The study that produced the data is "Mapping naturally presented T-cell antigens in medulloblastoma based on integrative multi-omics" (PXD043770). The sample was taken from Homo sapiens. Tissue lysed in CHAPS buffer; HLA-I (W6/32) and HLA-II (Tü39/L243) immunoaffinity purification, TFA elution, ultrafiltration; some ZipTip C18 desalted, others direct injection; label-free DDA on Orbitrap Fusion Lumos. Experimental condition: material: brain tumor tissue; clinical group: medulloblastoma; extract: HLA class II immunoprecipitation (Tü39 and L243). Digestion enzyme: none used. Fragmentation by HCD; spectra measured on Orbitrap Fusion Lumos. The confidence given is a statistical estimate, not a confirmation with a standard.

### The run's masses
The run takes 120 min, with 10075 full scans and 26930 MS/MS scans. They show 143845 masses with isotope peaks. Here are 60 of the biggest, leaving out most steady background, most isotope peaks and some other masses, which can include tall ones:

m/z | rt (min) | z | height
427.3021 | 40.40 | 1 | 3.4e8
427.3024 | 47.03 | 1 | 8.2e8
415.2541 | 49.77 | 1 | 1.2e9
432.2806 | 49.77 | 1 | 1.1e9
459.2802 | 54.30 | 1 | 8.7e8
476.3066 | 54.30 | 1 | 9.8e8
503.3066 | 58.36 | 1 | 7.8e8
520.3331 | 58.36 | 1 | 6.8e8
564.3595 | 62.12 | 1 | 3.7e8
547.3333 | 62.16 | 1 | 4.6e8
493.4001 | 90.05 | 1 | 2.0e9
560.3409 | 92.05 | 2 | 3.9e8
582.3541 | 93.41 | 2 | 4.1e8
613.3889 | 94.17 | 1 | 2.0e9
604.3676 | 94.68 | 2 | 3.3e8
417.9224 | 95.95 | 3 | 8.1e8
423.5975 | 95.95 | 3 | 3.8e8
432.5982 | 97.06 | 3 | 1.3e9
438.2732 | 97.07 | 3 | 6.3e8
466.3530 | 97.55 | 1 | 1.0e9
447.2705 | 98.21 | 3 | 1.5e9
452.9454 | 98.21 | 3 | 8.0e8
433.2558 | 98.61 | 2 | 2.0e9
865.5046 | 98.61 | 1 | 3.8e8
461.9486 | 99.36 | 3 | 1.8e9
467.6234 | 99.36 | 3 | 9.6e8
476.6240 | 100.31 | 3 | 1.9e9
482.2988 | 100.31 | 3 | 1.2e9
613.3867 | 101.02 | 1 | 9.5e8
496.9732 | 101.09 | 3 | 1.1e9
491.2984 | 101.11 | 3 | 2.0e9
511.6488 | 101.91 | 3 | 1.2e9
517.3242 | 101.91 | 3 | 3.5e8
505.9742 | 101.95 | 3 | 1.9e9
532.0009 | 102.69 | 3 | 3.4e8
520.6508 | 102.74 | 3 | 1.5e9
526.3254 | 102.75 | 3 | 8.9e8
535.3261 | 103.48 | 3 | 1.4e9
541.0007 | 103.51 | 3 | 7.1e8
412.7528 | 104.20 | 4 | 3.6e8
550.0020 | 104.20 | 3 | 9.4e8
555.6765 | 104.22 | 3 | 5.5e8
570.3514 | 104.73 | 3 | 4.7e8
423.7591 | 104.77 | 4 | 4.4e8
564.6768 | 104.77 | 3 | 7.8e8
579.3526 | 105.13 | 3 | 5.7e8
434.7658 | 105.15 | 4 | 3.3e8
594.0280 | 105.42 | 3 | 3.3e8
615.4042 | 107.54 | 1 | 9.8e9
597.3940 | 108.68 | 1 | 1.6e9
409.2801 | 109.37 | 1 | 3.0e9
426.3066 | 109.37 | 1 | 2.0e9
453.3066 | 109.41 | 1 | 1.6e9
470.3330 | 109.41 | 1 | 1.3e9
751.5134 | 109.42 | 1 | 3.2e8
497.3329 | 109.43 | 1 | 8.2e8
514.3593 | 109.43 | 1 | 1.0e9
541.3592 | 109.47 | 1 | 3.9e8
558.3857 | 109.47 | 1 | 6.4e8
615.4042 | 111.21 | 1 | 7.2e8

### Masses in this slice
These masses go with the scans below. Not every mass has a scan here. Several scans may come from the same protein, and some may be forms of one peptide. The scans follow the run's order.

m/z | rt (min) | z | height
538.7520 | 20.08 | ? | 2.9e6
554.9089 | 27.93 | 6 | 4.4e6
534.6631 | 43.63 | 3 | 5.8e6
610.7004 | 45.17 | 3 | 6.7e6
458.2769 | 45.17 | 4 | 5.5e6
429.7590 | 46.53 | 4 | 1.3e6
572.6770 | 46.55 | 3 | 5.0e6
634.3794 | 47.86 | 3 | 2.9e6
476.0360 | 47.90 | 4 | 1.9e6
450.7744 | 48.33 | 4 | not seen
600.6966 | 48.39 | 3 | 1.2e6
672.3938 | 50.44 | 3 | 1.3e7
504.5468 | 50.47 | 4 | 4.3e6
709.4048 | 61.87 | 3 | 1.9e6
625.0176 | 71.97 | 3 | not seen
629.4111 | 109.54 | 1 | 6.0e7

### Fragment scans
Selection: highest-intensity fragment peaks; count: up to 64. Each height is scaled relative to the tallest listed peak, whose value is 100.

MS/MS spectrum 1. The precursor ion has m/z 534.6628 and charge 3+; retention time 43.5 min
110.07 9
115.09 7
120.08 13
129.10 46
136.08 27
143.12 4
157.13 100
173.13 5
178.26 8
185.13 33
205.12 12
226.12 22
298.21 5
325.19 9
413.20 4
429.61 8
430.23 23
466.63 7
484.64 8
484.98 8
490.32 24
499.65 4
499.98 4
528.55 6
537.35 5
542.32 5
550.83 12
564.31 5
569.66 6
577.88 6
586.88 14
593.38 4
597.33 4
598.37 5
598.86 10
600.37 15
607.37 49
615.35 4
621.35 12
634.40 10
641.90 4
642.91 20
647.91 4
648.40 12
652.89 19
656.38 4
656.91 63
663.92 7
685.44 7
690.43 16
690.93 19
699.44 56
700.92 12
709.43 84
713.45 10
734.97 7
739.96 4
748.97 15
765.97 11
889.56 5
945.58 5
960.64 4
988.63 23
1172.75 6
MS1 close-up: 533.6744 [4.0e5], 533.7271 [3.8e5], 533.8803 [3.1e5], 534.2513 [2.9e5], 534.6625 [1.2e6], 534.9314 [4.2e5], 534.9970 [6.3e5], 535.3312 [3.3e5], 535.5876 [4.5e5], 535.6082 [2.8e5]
Labelled peaks: 136.08: imm(Y), 157.13: a2, 185.13: b2, 205.12: y2, 226.12: int. PQ, 298.21: b3, 325.19: int. VPQ, 413.20: y4-NH3, 430.23: y4, 537.35: b9++, 577.88: b10-H2O++, 586.88: b10++, 652.89: y11++, 690.43: b12-H2O++, 690.93: b12-H2O++ iso1, 699.44: b12++, 700.92: y12-NH3++, 709.43: y12++, 739.96: b13-H2O++, 748.97: b13++, 765.97: y13++, 945.58: b8, 1172.75: b10
Candidates:
1. ALLVRYTKKVPQVS, 0.99
Source protein: Albumin (ALB, P02768)

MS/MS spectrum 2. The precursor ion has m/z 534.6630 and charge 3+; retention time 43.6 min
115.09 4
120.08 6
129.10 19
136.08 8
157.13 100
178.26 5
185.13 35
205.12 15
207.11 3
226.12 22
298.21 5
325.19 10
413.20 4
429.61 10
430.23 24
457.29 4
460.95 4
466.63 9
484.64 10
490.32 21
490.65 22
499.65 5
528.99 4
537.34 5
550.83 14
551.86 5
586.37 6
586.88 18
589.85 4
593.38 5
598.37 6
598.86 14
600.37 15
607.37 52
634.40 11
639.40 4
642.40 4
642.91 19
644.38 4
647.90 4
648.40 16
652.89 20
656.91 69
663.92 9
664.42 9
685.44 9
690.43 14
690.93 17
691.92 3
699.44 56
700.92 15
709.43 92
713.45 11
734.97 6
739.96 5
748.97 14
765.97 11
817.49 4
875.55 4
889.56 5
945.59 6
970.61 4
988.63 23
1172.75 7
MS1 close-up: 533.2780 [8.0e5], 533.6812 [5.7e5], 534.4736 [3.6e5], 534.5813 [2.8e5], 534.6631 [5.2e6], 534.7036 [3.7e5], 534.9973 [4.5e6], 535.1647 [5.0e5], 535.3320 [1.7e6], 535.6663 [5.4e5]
The same precursor as scan 1 and at about the same time. Shared peaks include scan 1's b10++, b12++, b13++, y2, y4, y11++, y12++ and y13++.
Labelled peaks: 136.08: imm(Y), 157.13: a2, 185.13: b2, 205.12: y2, 226.12: int. PQ, 298.21: b3, 325.19: int. VPQ, 413.20: y4-NH3, 430.23: y4, 528.99: precursor-NH3+++, 537.34: b9++, 586.88: b10++, 644.38: y11-NH3++, 652.89: y11++, 690.43: b12-H2O++, 690.93: b12-H2O++ iso1, 699.44: b12++, 700.92: y12-NH3++, 709.43: y12++, 739.96: b13-H2O++, 748.97: b13++, 765.97: y13++, 817.49: b7, 945.59: b8, 1172.75: b10
Candidates:
1. ALLVRYTKKVPQVS, 0.99
Source protein: Albumin (ALB, P02768)

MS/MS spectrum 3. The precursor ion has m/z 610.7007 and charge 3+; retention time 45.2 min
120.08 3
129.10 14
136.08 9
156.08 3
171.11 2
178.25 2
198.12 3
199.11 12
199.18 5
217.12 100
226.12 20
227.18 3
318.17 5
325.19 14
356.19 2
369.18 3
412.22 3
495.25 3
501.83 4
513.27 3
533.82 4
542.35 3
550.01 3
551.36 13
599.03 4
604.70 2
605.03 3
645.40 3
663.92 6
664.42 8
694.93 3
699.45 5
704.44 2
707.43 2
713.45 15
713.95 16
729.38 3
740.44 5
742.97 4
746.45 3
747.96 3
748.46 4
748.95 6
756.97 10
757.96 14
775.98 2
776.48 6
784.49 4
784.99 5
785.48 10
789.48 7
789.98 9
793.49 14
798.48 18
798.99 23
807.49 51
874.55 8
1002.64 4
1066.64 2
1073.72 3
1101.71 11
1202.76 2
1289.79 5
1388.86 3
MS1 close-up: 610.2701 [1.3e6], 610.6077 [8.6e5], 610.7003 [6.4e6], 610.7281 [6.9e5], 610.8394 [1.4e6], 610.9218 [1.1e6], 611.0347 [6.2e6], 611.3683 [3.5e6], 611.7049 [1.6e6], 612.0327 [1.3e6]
Labelled peaks: 136.08: imm(Y), 198.12: int. PQ-CO, 199.11: y2-H2O, 199.18: a2, 217.12: y2, 226.12: int. PQ, 227.18: b2, 318.17: y3, 325.19: int. VPQ, 412.22: int. PQVS, 501.83: b8++, 513.27: int. PQVST, 542.35: b9-H2O++, 551.36: b9++, 604.70: precursor-H2O+++, 605.03: precursor-H2O+++ iso1, 645.40: b5, 663.92: b11++, 664.42: b11++ iso1, 704.44: b12-H2O++, 713.45: b12++, 713.95: b12++ iso1, 729.38: y7, 746.45: b6, 747.96: b13-H2O++, 748.46: b13-H2O++ iso1, 756.97: b13++, 798.48: b14-H2O++, 798.99: b14-H2O++ iso1, 807.49: b14++, 874.55: b7, 1002.64: b8, 1073.72: a9, 1101.71: b9
Candidates:
1. LLVRYTKKVPQVSTPT, 0.99
Source protein: Albumin (ALB, P02768)

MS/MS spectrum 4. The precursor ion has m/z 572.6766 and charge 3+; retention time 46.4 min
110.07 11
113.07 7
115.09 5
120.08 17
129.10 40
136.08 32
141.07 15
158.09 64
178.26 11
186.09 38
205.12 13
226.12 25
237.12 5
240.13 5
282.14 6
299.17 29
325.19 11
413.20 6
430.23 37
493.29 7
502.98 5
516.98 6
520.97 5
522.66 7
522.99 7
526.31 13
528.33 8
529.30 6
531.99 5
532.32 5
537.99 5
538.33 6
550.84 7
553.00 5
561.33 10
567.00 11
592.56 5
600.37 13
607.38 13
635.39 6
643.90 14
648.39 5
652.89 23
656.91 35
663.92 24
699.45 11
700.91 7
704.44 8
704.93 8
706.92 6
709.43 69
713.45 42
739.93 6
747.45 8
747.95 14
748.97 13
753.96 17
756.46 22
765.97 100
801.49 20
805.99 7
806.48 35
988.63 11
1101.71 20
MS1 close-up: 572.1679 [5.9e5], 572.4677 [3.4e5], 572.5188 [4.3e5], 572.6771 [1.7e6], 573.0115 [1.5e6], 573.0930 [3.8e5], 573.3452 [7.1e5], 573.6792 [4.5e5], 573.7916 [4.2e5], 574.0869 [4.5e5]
Relative to scan 2, the neutral mass is about 114.04 Da heavier. The peaks in common include that scan's y2, y4, y11++, y12++ and y13++. Shifted by that mass, divided by the ion's charge: scan 2's b2 to 299.17 (b3 here), b10++ to 643.90 (b11++ here), b12++ to 756.46 (b13++ here), b13++ to 805.99 (b14++ here).
Labelled peaks: 136.08: imm(Y), 158.09: a2, 186.09: b2, 205.12: y2, 226.12: int. PQ, 282.14: b3-NH3, 299.17: b3, 325.19: int. VPQ, 413.20: y4-NH3, 430.23: y4, 529.30: y5, 567.00: precursor-NH3+++, 635.39: b11-NH3++, 643.90: b11++, 652.89: y11++, 700.91: y12-NH3++, 709.43: y12++, 747.45: b13-H2O++, 747.95: b13-NH3++, 756.46: b13++, 765.97: y13++, 801.49: y14++, 805.99: b14++
Candidates:
1. NALLVRYTKKVPQVS, 0.99
Source protein: Albumin (ALB, P02768)

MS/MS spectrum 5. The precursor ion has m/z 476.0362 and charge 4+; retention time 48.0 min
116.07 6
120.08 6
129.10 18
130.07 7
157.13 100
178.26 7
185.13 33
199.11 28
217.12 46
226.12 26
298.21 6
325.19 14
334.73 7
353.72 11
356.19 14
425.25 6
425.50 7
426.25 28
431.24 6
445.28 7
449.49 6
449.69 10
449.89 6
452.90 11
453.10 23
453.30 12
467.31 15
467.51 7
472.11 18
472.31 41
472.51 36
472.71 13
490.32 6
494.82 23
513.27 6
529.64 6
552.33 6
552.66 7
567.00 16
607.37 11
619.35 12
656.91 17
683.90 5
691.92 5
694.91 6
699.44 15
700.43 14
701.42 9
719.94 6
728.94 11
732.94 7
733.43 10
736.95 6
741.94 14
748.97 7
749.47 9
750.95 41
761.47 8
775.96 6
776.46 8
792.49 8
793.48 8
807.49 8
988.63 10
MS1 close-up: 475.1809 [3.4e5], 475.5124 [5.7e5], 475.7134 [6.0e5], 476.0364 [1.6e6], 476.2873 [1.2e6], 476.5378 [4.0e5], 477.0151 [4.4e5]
Against scan 3, the neutral mass is about 71.04 Da heavier. The peaks in common include that scan's y2. Moved by the same mass, divided by the ion's charge: that scan's b2 to 298.21 (b3 here), b11++ to 699.44 (b12++ here), b12++ to 748.97 (b13++ here), b13++ to 792.49 (b14++ here).
Labelled peaks: 157.13: a2, 185.13: b2, 199.11: y2-H2O, 217.12: y2, 298.21: b3, 325.19: int. VPQ, 513.27: int. PQVST, 699.44: b12++, 748.97: b13++, 749.47: b13++ iso1, 792.49: b14++
Candidates:
1. ALLVRYTKKVPQVSTPT, 0.90
Source protein: Albumin (ALB, P02768)

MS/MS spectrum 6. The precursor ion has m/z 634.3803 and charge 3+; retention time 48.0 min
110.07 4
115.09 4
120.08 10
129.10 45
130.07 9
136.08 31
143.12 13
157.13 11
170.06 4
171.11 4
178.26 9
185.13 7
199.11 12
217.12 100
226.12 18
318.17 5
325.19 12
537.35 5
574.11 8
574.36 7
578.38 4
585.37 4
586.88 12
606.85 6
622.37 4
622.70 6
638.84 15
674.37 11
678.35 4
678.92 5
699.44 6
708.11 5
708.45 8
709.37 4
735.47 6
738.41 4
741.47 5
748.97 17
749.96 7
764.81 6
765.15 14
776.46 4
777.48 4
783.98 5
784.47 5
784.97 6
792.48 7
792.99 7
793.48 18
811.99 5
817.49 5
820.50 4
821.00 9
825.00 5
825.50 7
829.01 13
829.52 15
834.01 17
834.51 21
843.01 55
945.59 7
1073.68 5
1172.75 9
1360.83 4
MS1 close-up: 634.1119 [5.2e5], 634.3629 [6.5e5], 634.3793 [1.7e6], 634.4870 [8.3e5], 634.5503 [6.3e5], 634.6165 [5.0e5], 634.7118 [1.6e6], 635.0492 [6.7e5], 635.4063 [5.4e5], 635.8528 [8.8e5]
Same neutral mass as scan 5, at another charge and at about the same time. Shared peaks include scan 5's b2, b12++, b13++, b14++ and y2.
Labelled peaks: 136.08: imm(Y), 157.13: a2, 185.13: b2, 199.11: y2-H2O, 217.12: y2, 226.12: int. PQ, 318.17: y3, 325.19: int. VPQ, 537.35: b9++, 586.88: b10++, 699.44: b12++, 748.97: b13++, 783.98: b14-NH3++, 792.48: b14++, 792.99: b14++ iso1, 817.49: b7, 834.01: b15-H2O++, 834.51: b15-H2O++ iso1, 843.01: b15++, 945.59: b8, 1073.68: b9, 1172.75: b10
Candidates:
1. ALLVRYTKKVPQVSTPT, 0.99
Source protein: Albumin (ALB, P02768)

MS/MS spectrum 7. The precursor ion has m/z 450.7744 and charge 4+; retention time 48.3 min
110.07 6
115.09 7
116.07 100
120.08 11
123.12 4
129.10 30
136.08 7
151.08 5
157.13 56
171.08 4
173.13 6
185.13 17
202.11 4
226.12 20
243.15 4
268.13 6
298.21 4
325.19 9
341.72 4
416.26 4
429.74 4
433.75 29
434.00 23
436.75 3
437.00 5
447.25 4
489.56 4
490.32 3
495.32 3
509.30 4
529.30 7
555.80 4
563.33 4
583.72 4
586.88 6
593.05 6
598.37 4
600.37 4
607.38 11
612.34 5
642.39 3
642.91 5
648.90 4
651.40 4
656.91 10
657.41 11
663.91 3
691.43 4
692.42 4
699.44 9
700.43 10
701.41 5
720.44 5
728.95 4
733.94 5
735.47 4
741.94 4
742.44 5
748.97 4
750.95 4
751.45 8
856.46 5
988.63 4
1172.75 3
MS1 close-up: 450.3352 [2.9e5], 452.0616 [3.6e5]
Compared with scan 5, the neutral mass is about 101.05 Da lighter. Recurring here: that scan's b2, b3, b12++ and b13++. Moved by the same mass: scan 5's y2 to 116.07 (y1 here).
Labelled peaks: 116.07: y1, 136.08: imm(Y), 157.13: a2, 185.13: b2, 298.21: b3, 325.19: int. VPQ, 586.88: b10++, 699.44: b12++, 748.97: b13++, 1172.75: b10
Candidates:
1. ALLVRYTKKVPQVSTP, 0.90
Source protein: Albumin (ALB, P02768)

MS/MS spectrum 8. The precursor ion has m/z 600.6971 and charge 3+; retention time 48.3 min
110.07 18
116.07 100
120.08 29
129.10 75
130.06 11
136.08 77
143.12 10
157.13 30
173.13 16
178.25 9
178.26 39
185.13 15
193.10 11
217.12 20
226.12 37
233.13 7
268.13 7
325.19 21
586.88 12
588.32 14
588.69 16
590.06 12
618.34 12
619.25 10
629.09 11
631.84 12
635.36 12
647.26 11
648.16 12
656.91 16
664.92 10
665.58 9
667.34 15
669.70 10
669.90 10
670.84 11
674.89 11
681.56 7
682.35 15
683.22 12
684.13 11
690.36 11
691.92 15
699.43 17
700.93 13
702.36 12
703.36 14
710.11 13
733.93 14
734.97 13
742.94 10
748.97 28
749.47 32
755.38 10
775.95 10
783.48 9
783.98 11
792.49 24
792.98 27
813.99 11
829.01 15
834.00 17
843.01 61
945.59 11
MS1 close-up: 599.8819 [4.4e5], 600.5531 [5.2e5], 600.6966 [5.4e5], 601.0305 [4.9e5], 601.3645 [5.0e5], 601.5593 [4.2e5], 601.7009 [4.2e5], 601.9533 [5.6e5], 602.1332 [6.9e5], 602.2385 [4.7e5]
The same neutral mass as scan 7, in a different charge state and at about the same time. Shared peaks include that scan's b2, b10++, b12++, b13++ and y1.
Labelled peaks: 116.07: y1, 136.08: imm(Y), 157.13: a2, 185.13: b2, 217.12: y2, 325.19: int. VPQ, 586.88: b10++, 699.43: b12++, 742.94: y13-H2O++, 748.97: b13++, 749.47: b13++ iso1, 783.48: b14-H2O++, 783.98: b14-NH3++, 792.49: b14++, 792.98: b14++ iso1, 834.00: b15-H2O++, 843.01: b15++, 945.59: b8
Candidates:
1. ALLVRYTKKVPQVSTP, 0.90
Source protein: Albumin (ALB, P02768)

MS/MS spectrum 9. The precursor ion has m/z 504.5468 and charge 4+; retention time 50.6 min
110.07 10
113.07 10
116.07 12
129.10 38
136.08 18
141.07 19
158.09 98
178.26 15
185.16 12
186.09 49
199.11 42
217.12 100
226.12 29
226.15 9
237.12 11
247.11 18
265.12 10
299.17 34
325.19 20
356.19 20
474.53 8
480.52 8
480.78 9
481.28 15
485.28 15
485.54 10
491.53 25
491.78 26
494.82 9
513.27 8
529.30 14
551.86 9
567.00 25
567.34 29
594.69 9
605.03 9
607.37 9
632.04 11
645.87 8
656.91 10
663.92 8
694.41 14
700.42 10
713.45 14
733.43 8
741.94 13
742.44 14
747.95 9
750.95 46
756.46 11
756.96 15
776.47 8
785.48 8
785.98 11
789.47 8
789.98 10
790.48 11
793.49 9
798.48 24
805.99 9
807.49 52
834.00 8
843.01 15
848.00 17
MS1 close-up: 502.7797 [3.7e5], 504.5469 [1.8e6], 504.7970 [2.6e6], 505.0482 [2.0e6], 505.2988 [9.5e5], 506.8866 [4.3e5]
Compared with scan 6, the neutral mass is about 114.04 Da heavier. Shared peaks include scan 6's y2. Shifted by that mass, divided by the ion's charge: that scan's b2 to 299.17 (b3 here), b12++ to 756.46 (b13++ here), b13++ to 805.99 (b14++ here).
Labelled peaks: 136.08: imm(Y), 158.09: a2, 186.09: b2, 199.11: y2-H2O, 217.12: y2, 299.17: b3, 325.19: int. VPQ, 513.27: int. PQVST, 756.46: b13++, 756.96: b13++ iso1, 805.99: b14++
Candidates:
1. NALLVRYTKKVPQVSTPT, 0.90
Source protein: Albumin (ALB, P02768)

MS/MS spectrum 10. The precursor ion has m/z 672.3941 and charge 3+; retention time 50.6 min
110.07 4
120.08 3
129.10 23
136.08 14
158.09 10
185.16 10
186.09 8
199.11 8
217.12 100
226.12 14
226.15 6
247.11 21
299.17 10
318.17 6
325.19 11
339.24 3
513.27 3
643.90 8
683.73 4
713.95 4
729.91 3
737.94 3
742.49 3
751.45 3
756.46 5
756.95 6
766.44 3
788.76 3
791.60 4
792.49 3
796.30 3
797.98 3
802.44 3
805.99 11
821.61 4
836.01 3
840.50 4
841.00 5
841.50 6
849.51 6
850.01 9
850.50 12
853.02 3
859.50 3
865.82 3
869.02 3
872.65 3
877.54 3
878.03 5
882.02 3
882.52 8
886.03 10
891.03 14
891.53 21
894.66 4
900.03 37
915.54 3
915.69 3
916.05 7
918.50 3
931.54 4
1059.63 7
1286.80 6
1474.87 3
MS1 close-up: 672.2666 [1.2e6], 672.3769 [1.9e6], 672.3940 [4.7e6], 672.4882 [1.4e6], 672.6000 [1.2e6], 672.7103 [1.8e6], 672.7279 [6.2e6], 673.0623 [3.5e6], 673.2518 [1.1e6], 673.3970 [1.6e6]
Same neutral mass as scan 9, at another charge and at about the same time. The peaks in common include scan 9's b2, b3, b13++, b14++ and y2.
Labelled peaks: 136.08: imm(Y), 158.09: a2, 186.09: b2, 199.11: y2-H2O, 217.12: y2, 226.12: int. PQ, 299.17: b3, 318.17: y3, 325.19: int. VPQ, 513.27: int. PQVST, 643.90: b11++, 756.46: b13++, 805.99: b14++, 840.50: b15-H2O++, 841.00: b15-H2O++ iso1, 841.50: b15-H2O++ iso2, 849.51: b15++, 850.01: b15++ iso1, 850.50: y15-NH3++, 891.03: b16-H2O++, 891.53: b16-H2O++ iso1, 900.03: b16++, 915.54: y16++, 916.05: y16++ iso1, 931.54: b8, 1059.63: b9, 1286.80: b11
Candidates:
1. NALLVRYTKKVPQVSTPT, 0.99
Source protein: Albumin (ALB, P02768)

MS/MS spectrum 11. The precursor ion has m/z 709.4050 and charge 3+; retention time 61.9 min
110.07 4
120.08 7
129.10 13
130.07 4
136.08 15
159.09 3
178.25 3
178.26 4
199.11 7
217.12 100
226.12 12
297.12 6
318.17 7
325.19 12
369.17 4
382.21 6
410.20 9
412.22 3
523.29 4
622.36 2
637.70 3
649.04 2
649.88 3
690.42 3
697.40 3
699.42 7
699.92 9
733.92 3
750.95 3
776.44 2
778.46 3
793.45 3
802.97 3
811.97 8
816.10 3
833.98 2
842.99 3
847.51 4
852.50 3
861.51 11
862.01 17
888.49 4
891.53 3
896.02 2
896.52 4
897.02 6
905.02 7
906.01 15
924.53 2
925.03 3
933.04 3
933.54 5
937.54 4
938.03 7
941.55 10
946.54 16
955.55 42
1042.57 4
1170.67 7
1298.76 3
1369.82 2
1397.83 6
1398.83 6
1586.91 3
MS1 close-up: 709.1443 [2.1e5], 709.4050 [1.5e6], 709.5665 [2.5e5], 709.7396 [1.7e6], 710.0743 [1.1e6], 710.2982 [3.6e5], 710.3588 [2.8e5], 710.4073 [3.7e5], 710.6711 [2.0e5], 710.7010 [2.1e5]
Relative to scan 10, this peptide measures about 111.03 Da heavier. Recurring here: scan 10's y2 and y3. Moved by the same mass: scan 10's b2 to 297.12 (b3 here), b3 to 410.20 (b4 here), b8 to 1042.57 (b9 here), b9 to 1170.67 (b10 here), b11 to 1397.83 (b12 here).
Labelled peaks: 136.08: imm(Y), 199.11: y2-H2O, 217.12: y2, 226.12: int. PQ, 297.12: b3, 318.17: y3, 325.19: int. VPQ, 382.21: a4, 410.20: b4, 412.22: int. PQVS, 523.29: b5, 622.36: b6, 649.88: b11++, 690.42: b12-H2O++, 699.42: b12++, 699.92: b12++ iso1, 778.46: b7, 793.45: y14-H2O++, 802.97: b14-H2O++, 811.97: b14++, 852.50: b15-H2O++, 861.51: b15++, 862.01: b15++ iso1, 896.02: b16-H2O++, 896.52: b16-H2O++ iso1, 897.02: b16-H2O++ iso2, 905.02: b16++, 946.54: b17-H2O++, 955.55: b17++, 1042.57: b9, 1170.67: b10, 1298.76: b11, 1369.82: a12, 1397.83: b12, 1398.83: b12 iso1, 1586.91: y14-NH3
Candidates:
1. (pyro)-QNALLVRYTKKVPQVSTPT, 0.99
Source protein: Albumin (ALB, P02768)

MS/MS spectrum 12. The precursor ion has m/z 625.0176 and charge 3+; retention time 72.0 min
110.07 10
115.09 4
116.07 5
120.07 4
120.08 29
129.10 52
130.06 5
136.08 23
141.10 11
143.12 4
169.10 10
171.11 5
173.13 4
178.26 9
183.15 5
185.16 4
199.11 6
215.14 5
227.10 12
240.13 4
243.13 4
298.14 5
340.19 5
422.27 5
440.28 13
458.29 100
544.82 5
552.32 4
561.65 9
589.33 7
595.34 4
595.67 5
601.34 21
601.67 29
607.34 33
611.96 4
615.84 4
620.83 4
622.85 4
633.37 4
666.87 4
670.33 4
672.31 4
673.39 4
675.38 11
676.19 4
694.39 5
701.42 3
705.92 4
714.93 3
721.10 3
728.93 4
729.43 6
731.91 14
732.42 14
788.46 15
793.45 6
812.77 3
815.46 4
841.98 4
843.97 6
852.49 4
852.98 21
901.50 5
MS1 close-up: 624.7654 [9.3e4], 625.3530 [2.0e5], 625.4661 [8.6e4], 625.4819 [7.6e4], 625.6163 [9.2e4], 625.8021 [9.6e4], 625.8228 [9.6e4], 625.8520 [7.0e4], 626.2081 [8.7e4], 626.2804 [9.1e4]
Labelled peaks: 120.07: y1, 120.08: imm(F), 136.08: imm(Y), 141.10: a2, 169.10: b2, 298.14: b3, 340.19: int. PEL, 601.34: y15+++, 601.67: y15+++ iso1, 675.38: y11++, 731.91: y12++, 732.42: y12++ iso1, 788.46: y13++, 843.97: y14-H2O++, 852.98: y14++, 901.50: y15++
Candidates:
1. APELLFFAKRYKAAFT, 0.90
Source protein: Albumin (ALB, P02768)

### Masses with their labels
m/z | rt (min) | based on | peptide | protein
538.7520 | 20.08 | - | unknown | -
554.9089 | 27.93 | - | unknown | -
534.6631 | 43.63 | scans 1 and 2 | ALLVRYTKKVPQVS | ALB
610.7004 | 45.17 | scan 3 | LLVRYTKKVPQVSTPT | ALB
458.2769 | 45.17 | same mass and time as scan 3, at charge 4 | LLVRYTKKVPQVSTPT | ALB
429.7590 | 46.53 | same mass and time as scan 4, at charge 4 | NALLVRYTKKVPQVS | ALB
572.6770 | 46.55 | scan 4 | NALLVRYTKKVPQVS | ALB
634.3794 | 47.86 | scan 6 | ALLVRYTKKVPQVSTPT | ALB
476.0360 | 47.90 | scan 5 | ALLVRYTKKVPQVSTPT | ALB
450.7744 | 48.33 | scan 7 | ALLVRYTKKVPQVSTP | ALB
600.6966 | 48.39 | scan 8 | ALLVRYTKKVPQVSTP | ALB
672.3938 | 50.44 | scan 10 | NALLVRYTKKVPQVSTPT | ALB
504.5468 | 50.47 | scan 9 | NALLVRYTKKVPQVSTPT | ALB
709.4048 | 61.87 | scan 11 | (pyro)-QNALLVRYTKKVPQVSTPT | ALB
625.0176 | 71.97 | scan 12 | APELLFFAKRYKAAFT | ALB
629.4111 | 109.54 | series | probably a PEG-type polymer or detergent, one of a series 44.026 Da apart in neutral mass | -

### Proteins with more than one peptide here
- Scans 1, 2, 3, 4, 5, 6, 7, 8, 9, 10, 11 and 12: 8 peptides of Albumin (ALB, P02768). These scans cover residues 175-190 and 428-446 of its 609 residues.